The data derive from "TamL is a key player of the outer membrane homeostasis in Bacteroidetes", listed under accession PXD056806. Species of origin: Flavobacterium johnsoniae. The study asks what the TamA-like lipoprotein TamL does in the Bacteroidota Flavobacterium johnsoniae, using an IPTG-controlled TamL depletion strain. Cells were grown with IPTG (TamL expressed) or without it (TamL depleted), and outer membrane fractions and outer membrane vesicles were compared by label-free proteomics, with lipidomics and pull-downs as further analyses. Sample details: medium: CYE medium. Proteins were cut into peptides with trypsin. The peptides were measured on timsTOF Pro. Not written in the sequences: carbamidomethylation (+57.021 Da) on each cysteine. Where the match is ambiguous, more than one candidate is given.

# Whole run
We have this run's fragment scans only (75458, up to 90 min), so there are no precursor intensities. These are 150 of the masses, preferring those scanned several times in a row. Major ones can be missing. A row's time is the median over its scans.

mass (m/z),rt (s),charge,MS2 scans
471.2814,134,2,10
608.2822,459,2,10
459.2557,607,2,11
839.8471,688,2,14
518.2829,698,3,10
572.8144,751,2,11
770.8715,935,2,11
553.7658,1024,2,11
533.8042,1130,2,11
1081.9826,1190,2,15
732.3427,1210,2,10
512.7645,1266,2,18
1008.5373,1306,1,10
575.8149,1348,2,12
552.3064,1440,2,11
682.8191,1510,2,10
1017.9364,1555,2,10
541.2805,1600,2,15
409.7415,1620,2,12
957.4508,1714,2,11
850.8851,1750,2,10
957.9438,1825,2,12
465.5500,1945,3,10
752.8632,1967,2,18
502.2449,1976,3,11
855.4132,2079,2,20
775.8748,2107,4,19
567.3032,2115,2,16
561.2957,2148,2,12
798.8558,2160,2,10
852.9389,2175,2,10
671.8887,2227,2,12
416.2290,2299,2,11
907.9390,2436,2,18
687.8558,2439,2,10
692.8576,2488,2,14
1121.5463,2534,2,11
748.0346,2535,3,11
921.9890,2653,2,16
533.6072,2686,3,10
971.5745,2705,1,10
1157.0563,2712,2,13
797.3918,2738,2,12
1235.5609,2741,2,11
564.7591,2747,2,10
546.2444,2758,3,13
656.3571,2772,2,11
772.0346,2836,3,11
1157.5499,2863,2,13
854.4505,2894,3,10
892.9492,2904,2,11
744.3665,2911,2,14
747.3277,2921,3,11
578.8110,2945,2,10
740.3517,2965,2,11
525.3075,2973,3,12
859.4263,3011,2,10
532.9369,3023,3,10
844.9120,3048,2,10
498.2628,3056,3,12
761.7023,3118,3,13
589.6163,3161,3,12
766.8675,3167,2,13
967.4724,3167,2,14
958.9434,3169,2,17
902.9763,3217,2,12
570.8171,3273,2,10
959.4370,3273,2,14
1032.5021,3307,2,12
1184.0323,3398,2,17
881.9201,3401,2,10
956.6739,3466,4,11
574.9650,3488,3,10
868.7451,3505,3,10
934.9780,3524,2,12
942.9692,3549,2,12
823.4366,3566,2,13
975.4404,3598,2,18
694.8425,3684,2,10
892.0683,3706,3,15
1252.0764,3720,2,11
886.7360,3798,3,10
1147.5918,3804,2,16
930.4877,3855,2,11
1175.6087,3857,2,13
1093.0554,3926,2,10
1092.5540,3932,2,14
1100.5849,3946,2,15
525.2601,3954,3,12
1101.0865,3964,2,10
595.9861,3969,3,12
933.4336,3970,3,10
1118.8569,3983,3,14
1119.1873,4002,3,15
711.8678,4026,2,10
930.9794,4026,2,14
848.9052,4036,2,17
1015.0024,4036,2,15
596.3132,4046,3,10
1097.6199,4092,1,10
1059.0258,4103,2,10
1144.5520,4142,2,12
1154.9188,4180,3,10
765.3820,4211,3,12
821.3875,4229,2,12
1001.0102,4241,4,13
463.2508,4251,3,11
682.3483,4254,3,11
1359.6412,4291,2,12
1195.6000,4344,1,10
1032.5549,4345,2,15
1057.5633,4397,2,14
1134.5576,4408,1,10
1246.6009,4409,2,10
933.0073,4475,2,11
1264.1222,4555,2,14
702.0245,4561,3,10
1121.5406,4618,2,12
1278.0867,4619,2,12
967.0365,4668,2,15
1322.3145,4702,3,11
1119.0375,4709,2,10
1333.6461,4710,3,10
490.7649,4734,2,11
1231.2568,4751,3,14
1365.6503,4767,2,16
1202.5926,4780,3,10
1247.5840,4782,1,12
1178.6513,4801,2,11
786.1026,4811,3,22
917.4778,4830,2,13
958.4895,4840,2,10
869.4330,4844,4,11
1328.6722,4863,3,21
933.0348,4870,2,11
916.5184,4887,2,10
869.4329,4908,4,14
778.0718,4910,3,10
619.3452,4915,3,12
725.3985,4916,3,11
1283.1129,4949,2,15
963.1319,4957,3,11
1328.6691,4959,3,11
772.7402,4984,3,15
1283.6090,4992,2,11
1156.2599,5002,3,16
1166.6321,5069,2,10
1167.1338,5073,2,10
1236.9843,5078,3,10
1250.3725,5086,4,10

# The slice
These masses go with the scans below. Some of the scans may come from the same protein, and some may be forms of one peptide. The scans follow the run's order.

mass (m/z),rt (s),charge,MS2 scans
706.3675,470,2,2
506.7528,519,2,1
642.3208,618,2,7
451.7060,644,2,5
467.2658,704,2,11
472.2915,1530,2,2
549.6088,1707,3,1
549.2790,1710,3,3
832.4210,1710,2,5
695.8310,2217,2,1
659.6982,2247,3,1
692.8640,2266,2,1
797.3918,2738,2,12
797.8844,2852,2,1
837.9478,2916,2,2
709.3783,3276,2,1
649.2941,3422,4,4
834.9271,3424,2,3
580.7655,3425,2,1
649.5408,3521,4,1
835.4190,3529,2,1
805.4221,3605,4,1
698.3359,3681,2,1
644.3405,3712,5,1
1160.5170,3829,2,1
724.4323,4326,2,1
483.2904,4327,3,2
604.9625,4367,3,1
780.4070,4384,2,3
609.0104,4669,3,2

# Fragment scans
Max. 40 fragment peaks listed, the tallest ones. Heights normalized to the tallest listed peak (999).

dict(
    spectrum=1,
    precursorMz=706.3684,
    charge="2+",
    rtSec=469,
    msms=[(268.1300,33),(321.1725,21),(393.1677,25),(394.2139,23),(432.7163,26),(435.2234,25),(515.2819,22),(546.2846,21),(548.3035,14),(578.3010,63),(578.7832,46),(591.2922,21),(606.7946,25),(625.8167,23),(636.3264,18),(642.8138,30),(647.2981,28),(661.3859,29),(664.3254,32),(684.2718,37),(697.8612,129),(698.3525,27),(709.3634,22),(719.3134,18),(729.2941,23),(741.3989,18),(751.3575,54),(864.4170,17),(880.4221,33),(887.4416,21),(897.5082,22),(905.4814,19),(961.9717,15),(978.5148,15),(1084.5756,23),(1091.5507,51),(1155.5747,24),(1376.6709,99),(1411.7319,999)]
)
Peptide matches:
  KQHNQDLINSSK - 99%
Ion assignments: 321.1725 (y3), 394.2139 (b3), 432.7163 (b7^2), 435.2234 (y4), 546.2846 (b9^2), 548.3035 (y5), 578.3010 (y10^2), 636.3264 (b5), 661.3859 (y6), 697.8612 (precursor-NH3^2), 751.3575 (b6), 864.4170 (b7), 887.4416 (y8-NH3), 1091.5507 (b9), 1155.5747 (y10), 1411.7319 (precursor)

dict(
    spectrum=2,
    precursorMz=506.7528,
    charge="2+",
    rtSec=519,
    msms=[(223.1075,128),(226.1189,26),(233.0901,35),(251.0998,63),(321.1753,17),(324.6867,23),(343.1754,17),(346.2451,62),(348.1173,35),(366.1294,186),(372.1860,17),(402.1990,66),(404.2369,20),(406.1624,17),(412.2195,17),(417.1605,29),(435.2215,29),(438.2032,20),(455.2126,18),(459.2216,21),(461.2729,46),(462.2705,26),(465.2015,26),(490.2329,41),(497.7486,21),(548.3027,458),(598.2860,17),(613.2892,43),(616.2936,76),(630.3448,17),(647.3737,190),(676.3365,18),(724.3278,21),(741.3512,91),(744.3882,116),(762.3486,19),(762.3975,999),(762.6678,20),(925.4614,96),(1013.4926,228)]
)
Peptide matches:
  SYDVSDKAK - 99%
Ion assignments: 223.1075 (a2), 233.0901 (b2-H2O), 251.0998 (b2), 346.2451 (y3), 348.1173 (b3-H2O), 366.1294 (b3), 402.1990 (SDKA internal), 417.1605 (DVSD internal), 461.2729 (y4), 465.2015 (b4), 497.7486 (precursor-H2O^2), 548.3027 (y5), 630.3448 (y6-NH3), 647.3737 (y6), 744.3882 (y7-H2O), 762.3975 (y7), 925.4614 (y8)

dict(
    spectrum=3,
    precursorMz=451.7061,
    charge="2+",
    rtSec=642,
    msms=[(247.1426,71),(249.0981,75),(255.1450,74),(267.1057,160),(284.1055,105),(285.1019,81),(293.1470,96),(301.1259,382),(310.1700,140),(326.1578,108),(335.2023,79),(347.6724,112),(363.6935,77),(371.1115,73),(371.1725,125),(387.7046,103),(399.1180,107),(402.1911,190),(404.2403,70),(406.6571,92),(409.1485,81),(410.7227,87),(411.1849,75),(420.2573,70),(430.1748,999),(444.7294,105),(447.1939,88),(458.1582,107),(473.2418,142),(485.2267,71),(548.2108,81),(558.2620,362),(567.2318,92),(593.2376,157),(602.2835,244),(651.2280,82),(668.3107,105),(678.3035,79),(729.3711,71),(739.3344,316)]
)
Peptide matches:
  NEWPNDK - 35%
  NWEPNDK - 5%
  another sequence or form - 60%
Two adjacent residues could be the other way round.
Ion assignments (top candidate): 430.1748 (b3), 473.2418 (y4)

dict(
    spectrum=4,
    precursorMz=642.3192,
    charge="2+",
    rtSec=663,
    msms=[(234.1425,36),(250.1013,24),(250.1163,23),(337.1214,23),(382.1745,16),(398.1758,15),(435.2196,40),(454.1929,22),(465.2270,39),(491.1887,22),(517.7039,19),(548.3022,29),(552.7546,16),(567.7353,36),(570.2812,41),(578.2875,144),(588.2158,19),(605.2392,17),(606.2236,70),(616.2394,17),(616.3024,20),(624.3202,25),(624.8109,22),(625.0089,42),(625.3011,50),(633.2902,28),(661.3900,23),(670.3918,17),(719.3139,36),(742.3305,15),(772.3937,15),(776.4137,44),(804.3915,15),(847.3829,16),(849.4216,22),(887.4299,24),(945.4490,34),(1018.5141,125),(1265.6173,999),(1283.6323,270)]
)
Relative to scan 1, the neutral mass is about 128.10 Da lighter. The peaks in common include that scan's y4, y5, y6 and y10^2.
Peptide matches:
  QHNQDLINSSK - 99%
Ion assignments: 234.1425 (y2), 435.2196 (y4), 548.3022 (y5), 578.2875 (y10^2), 605.2392 (b5-H2O), 606.2236 (b5-NH3), 661.3900 (y6), 719.3139 (b6-NH3), 776.4137 (y7), 849.4216 (b7), 945.4490 (b8-H2O), 1018.5141 (y9), 1283.6323 (precursor)

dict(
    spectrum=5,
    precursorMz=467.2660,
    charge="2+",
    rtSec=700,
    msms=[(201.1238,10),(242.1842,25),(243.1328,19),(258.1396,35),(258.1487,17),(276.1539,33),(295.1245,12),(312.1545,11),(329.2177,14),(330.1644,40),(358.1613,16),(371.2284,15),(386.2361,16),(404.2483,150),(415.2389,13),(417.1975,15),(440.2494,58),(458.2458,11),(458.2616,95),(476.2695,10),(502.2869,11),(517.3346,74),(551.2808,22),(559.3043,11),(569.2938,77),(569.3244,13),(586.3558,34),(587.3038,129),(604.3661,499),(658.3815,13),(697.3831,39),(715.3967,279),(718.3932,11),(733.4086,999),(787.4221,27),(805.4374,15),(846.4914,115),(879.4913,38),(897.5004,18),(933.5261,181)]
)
Peptide matches:
  SLESLKEK - 99%
Ion assignments: 201.1238 (b2), 242.1842 (LK internal), 243.1328 (LE internal), 258.1487 (y2-H2O), 276.1539 (y2), 312.1545 (b3-H2O), 329.2177 (SLK internal), 330.1644 (b3), 371.2284 (LKE internal), 386.2361 (y3-H2O), 404.2483 (y3), 415.2389 (y7-NH3^2), 417.1975 (b4), 458.2616 (precursor-H2O^2), 517.3346 (y4), 586.3558 (y5-H2O), 604.3661 (y5), 658.3815 (b6), 715.3967 (y6-H2O), 733.4086 (y6), 787.4221 (b7), 846.4914 (y7), 933.5261 (precursor)

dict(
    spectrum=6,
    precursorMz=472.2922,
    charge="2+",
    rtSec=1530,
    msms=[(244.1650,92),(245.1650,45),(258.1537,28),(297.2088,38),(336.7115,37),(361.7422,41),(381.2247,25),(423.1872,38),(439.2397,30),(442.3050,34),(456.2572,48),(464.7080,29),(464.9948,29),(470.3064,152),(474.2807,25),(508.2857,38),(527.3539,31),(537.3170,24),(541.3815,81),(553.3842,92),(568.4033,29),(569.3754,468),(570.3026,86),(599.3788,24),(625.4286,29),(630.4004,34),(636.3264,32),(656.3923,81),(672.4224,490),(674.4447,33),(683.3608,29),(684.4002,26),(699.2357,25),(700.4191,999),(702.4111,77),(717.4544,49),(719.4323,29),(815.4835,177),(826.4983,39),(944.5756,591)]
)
Peptide matches:
  TRIVVMPK - 95%
Ion assignments: 244.1650 (y2), 258.1537 (b2), 470.3064 (b4), 474.2807 (y4), 541.3815 (a5), 569.3754 (b5), 672.4224 (a6), 700.4191 (b6)

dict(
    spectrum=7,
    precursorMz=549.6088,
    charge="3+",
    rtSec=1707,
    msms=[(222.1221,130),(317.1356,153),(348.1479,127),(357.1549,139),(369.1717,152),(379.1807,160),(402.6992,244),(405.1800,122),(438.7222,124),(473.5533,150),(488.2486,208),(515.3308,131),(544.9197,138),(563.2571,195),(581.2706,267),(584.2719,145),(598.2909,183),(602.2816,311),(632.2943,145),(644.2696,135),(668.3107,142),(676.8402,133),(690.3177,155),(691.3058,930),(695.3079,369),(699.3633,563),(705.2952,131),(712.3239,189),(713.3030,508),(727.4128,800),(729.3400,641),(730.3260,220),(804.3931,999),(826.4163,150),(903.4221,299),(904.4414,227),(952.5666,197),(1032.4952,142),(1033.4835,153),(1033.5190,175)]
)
Peptide matches:
  QKETQDLLN[-17.0265]SCTVK - 35%
  another sequence or form - 65%
Ion assignments: 357.1549 (b6-NH3^2), 369.1717 (b3-NH3), 402.6992 (y7^2), 598.2909 (b5-NH3), 691.3058 (y6), 712.3239 (b6-H2O), 713.3030 (b6-NH3), 730.3260 (b6), 804.3931 (y7), 1032.4952 (y9)

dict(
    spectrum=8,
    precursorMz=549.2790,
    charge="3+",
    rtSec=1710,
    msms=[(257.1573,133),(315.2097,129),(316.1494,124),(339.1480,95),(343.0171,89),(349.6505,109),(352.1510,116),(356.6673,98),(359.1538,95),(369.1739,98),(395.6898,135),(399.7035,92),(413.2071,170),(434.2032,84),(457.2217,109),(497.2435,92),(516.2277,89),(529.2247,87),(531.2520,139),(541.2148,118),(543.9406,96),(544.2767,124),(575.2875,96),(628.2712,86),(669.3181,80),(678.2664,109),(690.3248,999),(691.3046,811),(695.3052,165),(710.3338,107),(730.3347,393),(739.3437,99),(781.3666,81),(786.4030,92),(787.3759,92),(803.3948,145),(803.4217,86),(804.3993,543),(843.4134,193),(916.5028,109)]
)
Peptide matches: unknown

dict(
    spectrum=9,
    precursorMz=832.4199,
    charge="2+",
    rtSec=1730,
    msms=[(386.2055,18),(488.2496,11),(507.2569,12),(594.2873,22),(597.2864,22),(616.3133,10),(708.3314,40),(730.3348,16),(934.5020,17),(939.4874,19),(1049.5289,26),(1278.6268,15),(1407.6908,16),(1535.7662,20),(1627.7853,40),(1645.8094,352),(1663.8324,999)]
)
Peptide matches:
  QKETQDLLNSCTVK - 90%
Ion assignments: 386.2055 (b3), 507.2569 (y4), 594.2873 (y5), 708.3314 (y6), 730.3348 (b6), 934.5020 (y8), 939.4874 (b8-NH3), 1049.5289 (y9), 1278.6268 (y11), 1407.6908 (y12), 1535.7662 (y13), 1663.8324 (precursor)

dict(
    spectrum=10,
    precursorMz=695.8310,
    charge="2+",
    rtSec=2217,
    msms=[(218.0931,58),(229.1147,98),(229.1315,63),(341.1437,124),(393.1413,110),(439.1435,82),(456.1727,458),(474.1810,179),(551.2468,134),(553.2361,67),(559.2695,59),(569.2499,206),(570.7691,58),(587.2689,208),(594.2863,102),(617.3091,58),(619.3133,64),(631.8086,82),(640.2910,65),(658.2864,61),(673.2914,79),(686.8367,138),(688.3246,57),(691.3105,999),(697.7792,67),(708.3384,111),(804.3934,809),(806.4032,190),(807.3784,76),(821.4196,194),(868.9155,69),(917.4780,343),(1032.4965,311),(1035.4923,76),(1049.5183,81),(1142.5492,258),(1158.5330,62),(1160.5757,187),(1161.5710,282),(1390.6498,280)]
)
Peptide matches:
  ETQDLLN[-17.0265]SCTVK - 75%
  another sequence or form - 25%
Ion assignments: 341.1437 (b3-H2O), 456.1727 (b4-H2O), 474.1810 (b4), 559.2695 (a5), 569.2499 (b5-H2O), 587.2689 (b5), 594.2863 (y5), 673.2914 (y6-H2O), 686.8367 (precursor-H2O^2), 691.3105 (y6), 804.3934 (y7), 917.4780 (y8), 1032.4965 (y9), 1142.5492 (y10-H2O), 1160.5757 (y10), 1390.6498 (precursor)

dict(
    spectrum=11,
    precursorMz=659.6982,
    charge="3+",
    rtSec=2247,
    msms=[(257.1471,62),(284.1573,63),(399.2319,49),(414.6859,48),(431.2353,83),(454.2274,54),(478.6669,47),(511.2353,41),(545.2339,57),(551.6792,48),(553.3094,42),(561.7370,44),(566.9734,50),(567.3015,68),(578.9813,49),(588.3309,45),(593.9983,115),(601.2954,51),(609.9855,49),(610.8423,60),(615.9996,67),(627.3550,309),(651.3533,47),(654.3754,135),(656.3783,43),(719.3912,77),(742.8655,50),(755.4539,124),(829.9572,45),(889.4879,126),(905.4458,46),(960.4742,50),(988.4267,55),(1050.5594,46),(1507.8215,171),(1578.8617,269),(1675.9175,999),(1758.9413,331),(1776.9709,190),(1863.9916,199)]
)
Peptide matches:
  ISTPAAEPVQEVKPVQQR - 99%
Ion assignments: 284.1573 (b3-H2O), 431.2353 (y3), 454.2274 (EPVQ internal), 627.3550 (y5), 654.3754 (y11^2), 755.4539 (y6), 829.9572 (y15-NH3^2), 1507.8215 (y13), 1578.8617 (y14), 1675.9175 (y15), 1758.9413 (y16-H2O), 1776.9709 (y16), 1863.9916 (y17)

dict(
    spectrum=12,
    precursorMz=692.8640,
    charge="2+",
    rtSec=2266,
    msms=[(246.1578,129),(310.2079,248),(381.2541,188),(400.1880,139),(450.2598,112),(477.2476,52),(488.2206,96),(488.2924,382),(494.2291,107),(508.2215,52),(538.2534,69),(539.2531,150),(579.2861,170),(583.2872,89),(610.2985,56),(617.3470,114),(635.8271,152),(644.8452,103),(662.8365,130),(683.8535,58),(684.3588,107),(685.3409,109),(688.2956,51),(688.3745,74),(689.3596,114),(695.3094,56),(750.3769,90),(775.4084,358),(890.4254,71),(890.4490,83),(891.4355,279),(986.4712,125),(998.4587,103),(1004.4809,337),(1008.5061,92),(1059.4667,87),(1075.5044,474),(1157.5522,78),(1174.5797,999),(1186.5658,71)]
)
Peptide matches:
  PLVANDSAENKAR - 99%
Ion assignments: 246.1578 (y2), 310.2079 (b3), 381.2541 (b4), 488.2924 (y4), 494.2291 (y9-NH3^2), 538.2534 (y10^2), 579.2861 (y11-NH3^2), 617.3470 (y5), 635.8271 (y12-NH3^2), 683.8535 (precursor-H2O^2), 684.3588 (precursor-NH3^2), 688.3745 (y6), 750.3769 (b8-H2O), 775.4084 (y7), 890.4254 (y8), 986.4712 (y9-H2O), 1004.4809 (y9), 1075.5044 (y10), 1157.5522 (y11-NH3), 1174.5797 (y11)

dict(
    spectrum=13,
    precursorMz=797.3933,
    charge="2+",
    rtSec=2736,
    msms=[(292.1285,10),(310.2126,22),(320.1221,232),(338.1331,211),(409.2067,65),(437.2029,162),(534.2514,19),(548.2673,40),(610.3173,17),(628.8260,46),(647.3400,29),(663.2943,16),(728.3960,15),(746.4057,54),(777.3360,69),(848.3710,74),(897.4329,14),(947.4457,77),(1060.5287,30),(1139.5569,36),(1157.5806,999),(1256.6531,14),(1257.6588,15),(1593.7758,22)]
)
Peptide matches:
  SSYVPLVANDSAENK - 99%
Ion assignments: 310.2126 (VPL internal), 320.1221 (b3-H2O), 338.1331 (b3), 409.2067 (a4), 437.2029 (b4), 534.2514 (b5), 548.2673 (y5), 610.3173 (PLVAND internal), 628.8260 (y12^2), 647.3400 (b6), 663.2943 (y6), 728.3960 (b7-H2O), 746.4057 (b7), 777.3360 (y7), 848.3710 (y8), 947.4457 (y9), 1060.5287 (y10), 1139.5569 (y11-H2O), 1157.5806 (y11), 1256.6531 (y12), 1257.6588 (y12 M+1), 1593.7758 (precursor)

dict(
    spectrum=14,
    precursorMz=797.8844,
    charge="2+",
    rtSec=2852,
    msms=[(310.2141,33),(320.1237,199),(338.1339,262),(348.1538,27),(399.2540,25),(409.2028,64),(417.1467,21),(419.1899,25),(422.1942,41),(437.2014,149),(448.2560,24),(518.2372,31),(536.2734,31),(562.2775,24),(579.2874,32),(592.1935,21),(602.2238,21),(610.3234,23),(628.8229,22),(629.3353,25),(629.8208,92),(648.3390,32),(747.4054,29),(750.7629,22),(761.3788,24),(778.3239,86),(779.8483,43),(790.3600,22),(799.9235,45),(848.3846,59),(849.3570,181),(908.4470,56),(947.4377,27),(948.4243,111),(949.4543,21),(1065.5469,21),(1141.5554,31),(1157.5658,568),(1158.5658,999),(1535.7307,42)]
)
Peptide matches:
  SSYVPLVANDSAEN[+0.9840]K - 45%
  SSYVPLVAN[+0.9840]DSAENK - 40%
  another sequence or form - 15%
The peaks do not settle the modification site.
Ion assignments (top candidate): 310.2141 (VPL internal), 320.1237 (b3-H2O), 338.1339 (b3), 419.1899 (b4-H2O), 437.2014 (b4), 778.3239 (y7), 849.3570 (y8), 948.4243 (y9), 1158.5658 (y11)

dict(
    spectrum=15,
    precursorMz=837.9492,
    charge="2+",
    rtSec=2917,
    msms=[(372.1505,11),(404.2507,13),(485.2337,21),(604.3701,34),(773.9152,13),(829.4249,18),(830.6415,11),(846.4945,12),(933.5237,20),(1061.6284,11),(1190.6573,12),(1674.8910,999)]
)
Compared with scan 5, this peptide measures about 741.37 Da heavier. Shared peaks include scan 5's y3, y5 and y7.
Peptide matches:
  GAENLEKSLESLKEK - 90%
Ion assignments: 372.1505 (b4), 404.2507 (y3), 485.2337 (b5), 604.3701 (y5), 773.9152 (y13^2), 829.4249 (precursor-NH3^2), 846.4945 (y7), 933.5237 (y8), 1061.6284 (y9), 1190.6573 (y10), 1674.8910 (precursor)

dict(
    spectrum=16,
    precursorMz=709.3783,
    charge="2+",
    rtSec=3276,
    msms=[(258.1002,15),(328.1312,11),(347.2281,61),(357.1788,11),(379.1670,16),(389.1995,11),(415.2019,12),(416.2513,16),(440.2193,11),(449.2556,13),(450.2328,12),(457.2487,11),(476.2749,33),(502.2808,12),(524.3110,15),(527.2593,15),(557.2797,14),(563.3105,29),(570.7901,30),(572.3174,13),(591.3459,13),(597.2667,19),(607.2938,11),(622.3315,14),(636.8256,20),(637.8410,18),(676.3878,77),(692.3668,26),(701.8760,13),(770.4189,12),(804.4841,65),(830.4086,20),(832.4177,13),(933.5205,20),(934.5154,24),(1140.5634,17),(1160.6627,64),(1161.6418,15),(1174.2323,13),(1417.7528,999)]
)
Compared with scan 15, the neutral mass is about 257.14 Da lighter. Shifted by that mass: that scan's y5 to 347.2281 (y3 here), y8 to 676.3878 (y6 here), y9 to 804.4841 (y7 here), y10 to 933.5205 (y8 here).
Peptide matches:
  GAENLEKSLESLK - 99%
Ion assignments: 347.2281 (y3), 357.1788 (ENL internal), 415.2019 (b8^2), 476.2749 (y4), 527.2593 (b10-H2O^2), 570.7901 (b11-H2O^2), 572.3174 (y10-NH3^2), 636.8256 (y11-NH3^2), 676.3878 (y6), 804.4841 (y7), 933.5205 (y8), 1140.5634 (b11-H2O), 1160.6627 (y10), 1417.7528 (precursor)

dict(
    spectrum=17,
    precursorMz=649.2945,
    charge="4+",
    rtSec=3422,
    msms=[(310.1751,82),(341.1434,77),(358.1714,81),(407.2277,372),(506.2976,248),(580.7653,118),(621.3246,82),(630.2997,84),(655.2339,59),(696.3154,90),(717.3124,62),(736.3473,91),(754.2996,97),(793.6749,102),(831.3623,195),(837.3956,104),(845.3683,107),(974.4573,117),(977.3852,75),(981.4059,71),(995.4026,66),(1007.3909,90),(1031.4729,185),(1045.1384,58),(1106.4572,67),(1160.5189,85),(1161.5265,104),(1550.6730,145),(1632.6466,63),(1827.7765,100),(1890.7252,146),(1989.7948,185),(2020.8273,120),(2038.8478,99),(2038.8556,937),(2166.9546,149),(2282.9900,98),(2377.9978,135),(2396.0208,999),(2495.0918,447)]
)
Peptide matches:
  VVNDKPDFECMVEGHTDDVPYK - 99%
Ion assignments: 310.1751 (y2), 358.1714 (NDK internal), 407.2277 (y3), 506.2976 (y4), 580.7653 (y10^2), 621.3246 (y5), 630.2997 (y11^2), 736.3473 (y6), 831.3623 (y14-H2O^2), 837.3956 (y7), 974.4573 (y8), 1031.4729 (y9), 1160.5189 (y10), 1161.5265 (y10 M+1), 1550.6730 (y13), 2020.8273 (y17-H2O), 2038.8556 (y17), 2166.9546 (y18), 2377.9978 (y20-H2O), 2396.0208 (y20), 2495.0918 (y21)

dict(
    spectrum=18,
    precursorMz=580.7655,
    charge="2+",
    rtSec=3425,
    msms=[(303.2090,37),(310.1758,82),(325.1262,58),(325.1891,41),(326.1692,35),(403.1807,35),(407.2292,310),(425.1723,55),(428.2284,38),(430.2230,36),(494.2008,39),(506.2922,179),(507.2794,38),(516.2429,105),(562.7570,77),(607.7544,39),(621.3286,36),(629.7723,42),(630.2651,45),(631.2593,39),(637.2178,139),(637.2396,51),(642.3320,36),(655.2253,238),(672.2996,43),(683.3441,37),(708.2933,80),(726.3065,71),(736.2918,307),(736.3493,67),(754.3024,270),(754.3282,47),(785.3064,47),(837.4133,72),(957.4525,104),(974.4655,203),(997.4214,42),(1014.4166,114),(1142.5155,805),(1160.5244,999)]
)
Relative to scan 17, the neutral mass is about 1433.63 Da lighter. Recurring here: that scan's y2, y3, y4, y5, y6, y7 and y8.
Peptide matches:
  EGHTDDVPYK - 99%
Ion assignments: 310.1758 (y2), 407.2292 (y3), 425.1723 (b4), 506.2922 (y4), 516.2429 (y9^2), 621.3286 (y5), 637.2178 (b6-H2O), 655.2253 (b6), 726.3065 (a7), 736.2918 (b7-H2O), 736.3493 (y6), 754.3024 (b7), 837.4133 (y7), 974.4655 (y8), 1014.4166 (b9), 1160.5244 (precursor)

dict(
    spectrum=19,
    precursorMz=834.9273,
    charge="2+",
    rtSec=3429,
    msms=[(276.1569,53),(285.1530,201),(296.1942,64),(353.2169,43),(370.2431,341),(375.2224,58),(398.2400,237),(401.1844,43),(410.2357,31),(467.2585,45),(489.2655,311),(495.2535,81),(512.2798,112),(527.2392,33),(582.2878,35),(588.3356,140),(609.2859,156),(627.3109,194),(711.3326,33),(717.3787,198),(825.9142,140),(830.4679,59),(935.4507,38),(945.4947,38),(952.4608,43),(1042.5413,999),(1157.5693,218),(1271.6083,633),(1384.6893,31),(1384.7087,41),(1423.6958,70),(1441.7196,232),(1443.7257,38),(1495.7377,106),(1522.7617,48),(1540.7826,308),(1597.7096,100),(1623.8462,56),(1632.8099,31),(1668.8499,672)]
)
Peptide matches:
  GAVGINDPDIEVNVEK - 99%
Ion assignments: 276.1569 (y2), 285.1530 (b4), 370.2431 (a5), 375.2224 (y3), 398.2400 (b5), 489.2655 (y4), 495.2535 (b6-NH3), 512.2798 (b6), 588.3356 (y5), 627.3109 (b7), 717.3787 (y6), 825.9142 (precursor-H2O^2), 830.4679 (y7), 935.4507 (b10-NH3), 945.4947 (y8), 952.4608 (b10), 1042.5413 (y9), 1157.5693 (y10), 1271.6083 (y11), 1384.6893 (y12), 1423.6958 (y13-H2O), 1441.7196 (y13), 1522.7617 (b15), 1540.7826 (y14), 1668.8499 (precursor)

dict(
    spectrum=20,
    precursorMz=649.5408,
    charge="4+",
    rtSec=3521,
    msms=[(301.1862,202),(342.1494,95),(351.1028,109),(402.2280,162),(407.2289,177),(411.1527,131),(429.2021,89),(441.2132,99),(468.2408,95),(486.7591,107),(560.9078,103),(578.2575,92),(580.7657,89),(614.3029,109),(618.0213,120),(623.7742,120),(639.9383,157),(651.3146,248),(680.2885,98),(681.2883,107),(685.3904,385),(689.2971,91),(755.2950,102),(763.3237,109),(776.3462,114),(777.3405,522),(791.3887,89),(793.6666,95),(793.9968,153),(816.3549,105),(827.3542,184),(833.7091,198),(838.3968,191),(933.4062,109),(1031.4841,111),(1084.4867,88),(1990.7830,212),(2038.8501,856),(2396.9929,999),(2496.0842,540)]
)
Relative to scan 17, the neutral mass is about 0.99 Da heavier. The peaks in common include that scan's y3, y9, y10^2 and y17. Shifted by that mass: scan 17's y20 to 2396.9929, y21 to 2496.0842.
Peptide matches:
  VVN[+0.9840]DKPDFECMVEGHTDDVPYK - 60%
  another sequence or form - 40%
Ion assignments: 407.2289 (y3), 429.2021 (b4), 580.7657 (y10^2), 680.2885 (y17^3), 1031.4841 (y9), 2038.8501 (y17), 2396.9929 (y20), 2496.0842 (y21)

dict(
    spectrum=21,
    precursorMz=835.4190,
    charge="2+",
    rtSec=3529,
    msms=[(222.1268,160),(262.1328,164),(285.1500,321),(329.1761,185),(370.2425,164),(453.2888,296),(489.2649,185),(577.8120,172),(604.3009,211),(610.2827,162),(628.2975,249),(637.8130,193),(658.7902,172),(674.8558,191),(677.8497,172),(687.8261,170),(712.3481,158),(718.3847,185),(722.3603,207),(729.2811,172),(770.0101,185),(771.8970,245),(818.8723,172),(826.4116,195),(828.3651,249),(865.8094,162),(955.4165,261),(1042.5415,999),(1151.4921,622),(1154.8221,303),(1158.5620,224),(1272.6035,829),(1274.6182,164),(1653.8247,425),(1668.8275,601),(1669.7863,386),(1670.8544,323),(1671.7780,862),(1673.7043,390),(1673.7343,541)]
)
Peptide matches:
  GAVGIN[+0.9840]DPDIEVNVEK - 45%
  another sequence or form - 55%
Ion assignments: 489.2649 (y4), 610.2827 (b7-H2O), 628.2975 (b7), 826.4116 (precursor-H2O^2), 1042.5415 (y9), 1272.6035 (y11)

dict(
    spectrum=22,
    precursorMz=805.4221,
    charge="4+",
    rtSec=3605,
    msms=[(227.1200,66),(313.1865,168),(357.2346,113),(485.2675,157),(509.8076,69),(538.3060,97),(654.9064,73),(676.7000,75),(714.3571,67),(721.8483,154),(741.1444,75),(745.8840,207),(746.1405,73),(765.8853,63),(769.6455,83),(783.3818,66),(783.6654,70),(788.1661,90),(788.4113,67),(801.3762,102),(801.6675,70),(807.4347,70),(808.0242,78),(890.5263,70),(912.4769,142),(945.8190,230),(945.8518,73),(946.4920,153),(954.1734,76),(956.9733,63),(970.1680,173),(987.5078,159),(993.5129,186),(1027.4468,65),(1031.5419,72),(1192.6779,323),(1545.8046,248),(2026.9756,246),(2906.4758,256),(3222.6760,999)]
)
Peptide matches:
  AGLAATAESYKQHNQDLINSSKDLTVLTTK at M+1 - 20%
  AGLAATAESYKQHNQ[+0.9840]DLINSSKDLTVLTTK - 15%
  AGLAATAESYKQHN[+0.9840]QDLINSSKDLTVLTTK - 10%
  AGLAATAESYKQ[+0.9840]HNQDLINSSKDLTVLTTK - 5%
  another sequence or form - 50%
Ion assignments (top candidate): 313.1865 (b4), 485.2675 (b6), 509.8076 (y9^2), 538.3060 (b7-H2O), 721.8483 (b14^2), 890.5263 (y8), 1192.6779 (y11)

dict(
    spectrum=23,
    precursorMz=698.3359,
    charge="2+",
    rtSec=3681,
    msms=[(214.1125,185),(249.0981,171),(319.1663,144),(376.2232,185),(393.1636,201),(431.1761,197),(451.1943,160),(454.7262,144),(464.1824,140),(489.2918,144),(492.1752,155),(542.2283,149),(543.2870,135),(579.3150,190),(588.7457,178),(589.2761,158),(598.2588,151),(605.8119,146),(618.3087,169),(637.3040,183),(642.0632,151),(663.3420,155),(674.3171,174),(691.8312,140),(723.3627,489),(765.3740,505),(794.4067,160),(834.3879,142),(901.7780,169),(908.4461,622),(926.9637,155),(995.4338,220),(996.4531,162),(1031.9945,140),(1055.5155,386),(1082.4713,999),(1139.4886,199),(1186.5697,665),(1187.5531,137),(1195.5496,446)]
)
Peptide matches:
  LSISDDGEGFDIK - 90%
Ion assignments: 431.1761 (ISDD internal), 579.3150 (y5), 589.2761 (y11-H2O^2), 765.3740 (y7), 995.4338 (y9), 1082.4713 (y10), 1195.5496 (y11)

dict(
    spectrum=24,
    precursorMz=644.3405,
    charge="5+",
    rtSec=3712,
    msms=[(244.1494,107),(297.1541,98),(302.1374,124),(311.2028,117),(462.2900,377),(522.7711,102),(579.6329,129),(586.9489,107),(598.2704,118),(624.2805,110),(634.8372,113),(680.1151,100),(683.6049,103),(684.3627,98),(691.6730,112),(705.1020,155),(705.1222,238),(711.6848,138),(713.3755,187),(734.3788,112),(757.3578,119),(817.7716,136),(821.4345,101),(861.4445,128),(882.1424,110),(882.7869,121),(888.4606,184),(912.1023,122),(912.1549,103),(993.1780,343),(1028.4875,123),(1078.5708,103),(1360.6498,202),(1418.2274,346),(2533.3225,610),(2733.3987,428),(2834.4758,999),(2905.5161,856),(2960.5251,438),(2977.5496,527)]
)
Peptide matches:
  AGLAATAESYKQHNQDLINSSKDLTVLTTK - 60%
  another sequence or form - 40%
Ion assignments: 462.2900 (y4), 2533.3225 (y22), 2733.3987 (y24), 2834.4758 (y25), 2905.5161 (y26)

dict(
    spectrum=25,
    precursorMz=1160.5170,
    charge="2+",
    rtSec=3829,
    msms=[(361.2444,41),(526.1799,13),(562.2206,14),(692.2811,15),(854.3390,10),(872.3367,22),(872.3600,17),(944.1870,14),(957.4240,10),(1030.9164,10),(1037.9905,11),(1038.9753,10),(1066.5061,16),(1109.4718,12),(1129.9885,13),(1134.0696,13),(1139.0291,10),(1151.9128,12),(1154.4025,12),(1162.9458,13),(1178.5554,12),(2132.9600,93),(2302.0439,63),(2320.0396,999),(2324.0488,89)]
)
Peptide matches:
  TSGN[+0.9840]GGSFYWSGEEGTGNAVTLK - 50%
  another sequence or form - 50%
Ion assignments: 361.2444 (y3), 562.2206 (b7), 854.3390 (b9-H2O), 872.3367 (b9), 1037.9905 (y20^2), 2320.0396 (precursor)

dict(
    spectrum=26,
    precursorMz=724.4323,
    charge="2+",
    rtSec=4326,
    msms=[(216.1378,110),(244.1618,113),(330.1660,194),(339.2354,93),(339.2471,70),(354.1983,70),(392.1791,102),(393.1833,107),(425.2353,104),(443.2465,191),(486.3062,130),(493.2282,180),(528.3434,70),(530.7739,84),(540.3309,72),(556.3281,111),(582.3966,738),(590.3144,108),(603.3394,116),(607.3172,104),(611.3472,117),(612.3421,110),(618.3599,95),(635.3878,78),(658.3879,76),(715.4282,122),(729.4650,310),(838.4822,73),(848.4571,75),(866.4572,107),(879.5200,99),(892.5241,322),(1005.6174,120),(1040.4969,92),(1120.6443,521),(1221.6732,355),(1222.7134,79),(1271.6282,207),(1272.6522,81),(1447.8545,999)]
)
Peptide matches:
  LITDIYFPIKPK - 99%
Ion assignments: 244.1618 (y2), 330.1660 (ITD internal), 339.2354 (PIK internal), 392.1791 (DIY internal), 425.2353 (b4-H2O), 443.2465 (b4), 486.3062 (FPIK internal), 493.2282 (TDIY internal), 556.3281 (b5), 582.3966 (y5), 611.3472 (y10^2), 715.4282 (precursor-H2O^2), 729.4650 (y6), 848.4571 (b7-H2O), 866.4572 (b7), 892.5241 (y7), 1005.6174 (y8), 1120.6443 (y9), 1221.6732 (y10), 1447.8545 (precursor)

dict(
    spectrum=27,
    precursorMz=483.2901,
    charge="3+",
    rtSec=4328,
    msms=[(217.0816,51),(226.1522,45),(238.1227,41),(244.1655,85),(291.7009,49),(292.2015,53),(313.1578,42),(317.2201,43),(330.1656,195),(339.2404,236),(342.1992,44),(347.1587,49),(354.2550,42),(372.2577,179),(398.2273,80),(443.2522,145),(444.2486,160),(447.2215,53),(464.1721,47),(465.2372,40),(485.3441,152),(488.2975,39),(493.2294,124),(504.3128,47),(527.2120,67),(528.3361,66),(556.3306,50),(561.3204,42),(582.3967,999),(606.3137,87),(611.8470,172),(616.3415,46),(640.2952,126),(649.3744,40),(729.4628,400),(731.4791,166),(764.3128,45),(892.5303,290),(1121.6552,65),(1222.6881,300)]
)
Same neutral mass as scan 26, in a different charge state and at about the same time. Shared peaks include that scan's b4, b5, y2, y5, y6 and y7.
Peptide matches:
  LITDIYFPIKPK - 99%
Ion assignments: 217.0816 (TD internal), 244.1655 (y2), 291.7009 (y5^2), 330.1656 (ITD internal), 339.2404 (PIK internal), 372.2577 (y3), 443.2522 (b4), 485.3441 (y4), 493.2294 (TDIY internal), 528.3361 (a5), 556.3306 (b5), 582.3967 (y5), 729.4628 (y6), 892.5303 (y7)

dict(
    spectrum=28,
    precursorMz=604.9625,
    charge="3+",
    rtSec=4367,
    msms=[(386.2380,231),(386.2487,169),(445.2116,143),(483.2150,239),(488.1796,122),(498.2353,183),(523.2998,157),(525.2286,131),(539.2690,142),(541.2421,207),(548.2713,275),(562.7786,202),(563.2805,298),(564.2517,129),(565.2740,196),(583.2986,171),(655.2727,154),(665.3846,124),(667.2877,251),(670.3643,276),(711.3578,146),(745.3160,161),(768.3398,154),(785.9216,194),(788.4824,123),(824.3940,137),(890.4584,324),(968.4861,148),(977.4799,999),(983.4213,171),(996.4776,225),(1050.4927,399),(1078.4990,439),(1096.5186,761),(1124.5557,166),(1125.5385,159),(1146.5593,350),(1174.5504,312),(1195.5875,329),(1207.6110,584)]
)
Peptide matches:
  NNFELAFSGYFHPAAK - 90%
Ion assignments: 386.2380 (y4), 488.1796 (b4-NH3), 523.2998 (y5), 562.7786 (y10^2), 670.3643 (y6), 890.4584 (y8), 977.4799 (y9), 1124.5557 (y10), 1195.5875 (y11)

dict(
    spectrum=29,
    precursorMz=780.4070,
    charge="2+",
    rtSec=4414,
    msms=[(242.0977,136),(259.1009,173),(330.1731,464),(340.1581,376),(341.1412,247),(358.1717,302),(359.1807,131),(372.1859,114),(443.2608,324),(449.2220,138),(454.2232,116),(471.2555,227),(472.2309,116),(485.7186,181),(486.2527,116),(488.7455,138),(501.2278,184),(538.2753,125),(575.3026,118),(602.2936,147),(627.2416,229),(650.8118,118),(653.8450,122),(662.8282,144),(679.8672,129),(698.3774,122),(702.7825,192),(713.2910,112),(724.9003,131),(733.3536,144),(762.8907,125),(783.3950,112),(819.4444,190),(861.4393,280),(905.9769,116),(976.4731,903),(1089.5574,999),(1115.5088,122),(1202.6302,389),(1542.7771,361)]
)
Peptide matches:
  SNGVILDNWDLSVK - 90%
Ion assignments: 259.1009 (b3), 340.1581 (b4-H2O), 341.1412 (b4-NH3), 358.1717 (b4), 443.2608 (a5), 454.2232 (b5-NH3), 471.2555 (b5), 488.7455 (y8^2), 679.8672 (y12^2), 861.4393 (y7), 976.4731 (y8), 1089.5574 (y9), 1202.6302 (y10)

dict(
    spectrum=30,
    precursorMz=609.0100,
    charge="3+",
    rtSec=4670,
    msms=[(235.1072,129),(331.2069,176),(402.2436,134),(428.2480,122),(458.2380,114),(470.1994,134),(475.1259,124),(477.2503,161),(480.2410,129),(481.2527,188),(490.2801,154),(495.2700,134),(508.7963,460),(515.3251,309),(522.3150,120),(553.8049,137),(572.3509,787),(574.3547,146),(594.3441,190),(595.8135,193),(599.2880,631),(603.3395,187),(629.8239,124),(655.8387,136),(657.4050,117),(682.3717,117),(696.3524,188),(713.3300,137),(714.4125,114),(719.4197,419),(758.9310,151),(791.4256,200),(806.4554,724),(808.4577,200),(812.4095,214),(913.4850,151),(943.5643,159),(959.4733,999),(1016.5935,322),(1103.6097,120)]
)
Peptide matches:
  NTVLMHIPISFGLAVGR - 99%
Ion assignments: 235.1072 (SF internal), 331.2069 (y3), 402.2436 (y4), 428.2480 (b4), 495.2700 (LMHI internal), 508.7963 (y10^2), 515.3251 (y5), 553.8049 (b10^2), 572.3509 (y6), 603.3395 (precursor-NH3^3), 655.8387 (b12^2), 696.3524 (b6), 719.4197 (y7), 791.4256 (b7-H2O), 806.4554 (y8), 1016.5935 (y10)

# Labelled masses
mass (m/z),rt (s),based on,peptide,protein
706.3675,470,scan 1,KQHNQDLINSSK,Chemotaxis protein MotB (A0A1M5SNU0)
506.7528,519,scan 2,SYDVSDKAK,Chemotaxis protein MotB (A0A1M5SNU0)
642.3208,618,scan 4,QHNQDLINSSK,Chemotaxis protein MotB (A0A1M5SNU0)
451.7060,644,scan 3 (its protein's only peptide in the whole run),NEWPNDK (only a guess),"Rhamnogalacturonan acetylesterase (A0A1J7CKZ5), if the peptide is right (rests on one peptide)"
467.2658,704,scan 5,SLESLKEK,Chemotaxis protein MotB (A0A1M5SNU0)
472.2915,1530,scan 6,TRIVVMPK,Chemotaxis protein MotB (A0A1M5SNU0)
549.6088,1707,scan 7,QKETQDLLN[-17.0265]SCTVK (only a guess),"Chemotaxis protein MotB (A0A1M5SNU0), if the peptide is right"
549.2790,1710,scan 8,unlabelled,-
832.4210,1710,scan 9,QKETQDLLNSCTVK,Chemotaxis protein MotB (A0A1M5SNU0)
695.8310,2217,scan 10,ETQDLLN[-17.0265]SCTVK (uncertain),"Chemotaxis protein MotB (A0A1M5SNU0), if the peptide is right"
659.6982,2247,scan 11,ISTPAAEPVQEVKPVQQR,ftsZ
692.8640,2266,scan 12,PLVANDSAENKAR,Chemotaxis protein MotB (A0A1M5SNU0)
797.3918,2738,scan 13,SSYVPLVANDSAENK,Chemotaxis protein MotB (A0A1M5SNU0)
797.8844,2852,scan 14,SSYVPLVANDSAEN[+0.9840]K (site uncertain),Chemotaxis protein MotB (A0A1M5SNU0)
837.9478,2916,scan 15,GAENLEKSLESLKEK,Chemotaxis protein MotB (A0A1M5SNU0)
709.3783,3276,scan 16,GAENLEKSLESLK,Chemotaxis protein MotB (A0A1M5SNU0)
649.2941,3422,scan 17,VVNDKPDFECMVEGHTDDVPYK,Chemotaxis protein MotB (A0A1M5SNU0)
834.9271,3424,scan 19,GAVGINDPDIEVNVEK,Chemotaxis protein MotB (A0A1M5SNU0)
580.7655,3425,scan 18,EGHTDDVPYK,Chemotaxis protein MotB (A0A1M5SNU0)
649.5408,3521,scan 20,VVN[+0.9840]DKPDFECMVEGHTDDVPYK (uncertain),"Chemotaxis protein MotB (A0A1M5SNU0), if the peptide is right"
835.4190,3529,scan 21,GAVGIN[+0.9840]DPDIEVNVEK (only a guess),"Chemotaxis protein MotB (A0A1M5SNU0), if the peptide is right"
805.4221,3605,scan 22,AGLAATAESYKQHNQDLINSSKDLTVLTTK at M+1 (only a guess),"Chemotaxis protein MotB (A0A1M5SNU0), if the peptide is right"
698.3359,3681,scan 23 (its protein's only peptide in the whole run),LSISDDGEGFDIK,histidine kinase (A5FI60) (rests on one peptide)
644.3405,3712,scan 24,AGLAATAESYKQHNQDLINSSKDLTVLTTK (uncertain),"Chemotaxis protein MotB (A0A1M5SNU0), if the peptide is right"
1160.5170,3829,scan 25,TSGN[+0.9840]GGSFYWSGEEGTGNAVTLK (uncertain),"Polyketide cyclase / dehydrase and lipid transport (A0A1M5J055), if the peptide is right"
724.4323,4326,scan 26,LITDIYFPIKPK,Polyketide cyclase / dehydrase and lipid transport (A0A1M5J055)
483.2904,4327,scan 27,LITDIYFPIKPK,Polyketide cyclase / dehydrase and lipid transport (A0A1M5J055)
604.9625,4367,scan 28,NNFELAFSGYFHPAAK,Outer membrane protein beta-barrel domain-containing protein (A5FJ38)
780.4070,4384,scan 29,SNGVILDNWDLSVK,Chemotaxis protein MotB (A0A1M5SNU0)
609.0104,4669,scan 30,NTVLMHIPISFGLAVGR,Outer membrane protein beta-barrel domain-containing protein (A5FJ38)

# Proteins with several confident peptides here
- Scans 1, 2, 4, 5, 6, 9, 12, 13, 14, 15, 16, 17, 18, 19 and 29: 14 peptides of Chemotaxis protein MotB (SAMN05444388_11065, A0A1M5SNU0). These scans cover residues 30-43, 62-73, 82-96, 123-138, 155-163, 172-207, 233-249 and 253-260 of its 277 residues. Scans 7, 10, 20, 21, 22 and 24 may belong here too.
- Scans 28 and 30: 2 peptides of Outer membrane protein beta-barrel domain-containing protein (Fjoh_1745, A5FJ38). These scans cover residues 150-166 and 168-183 of its 198 residues.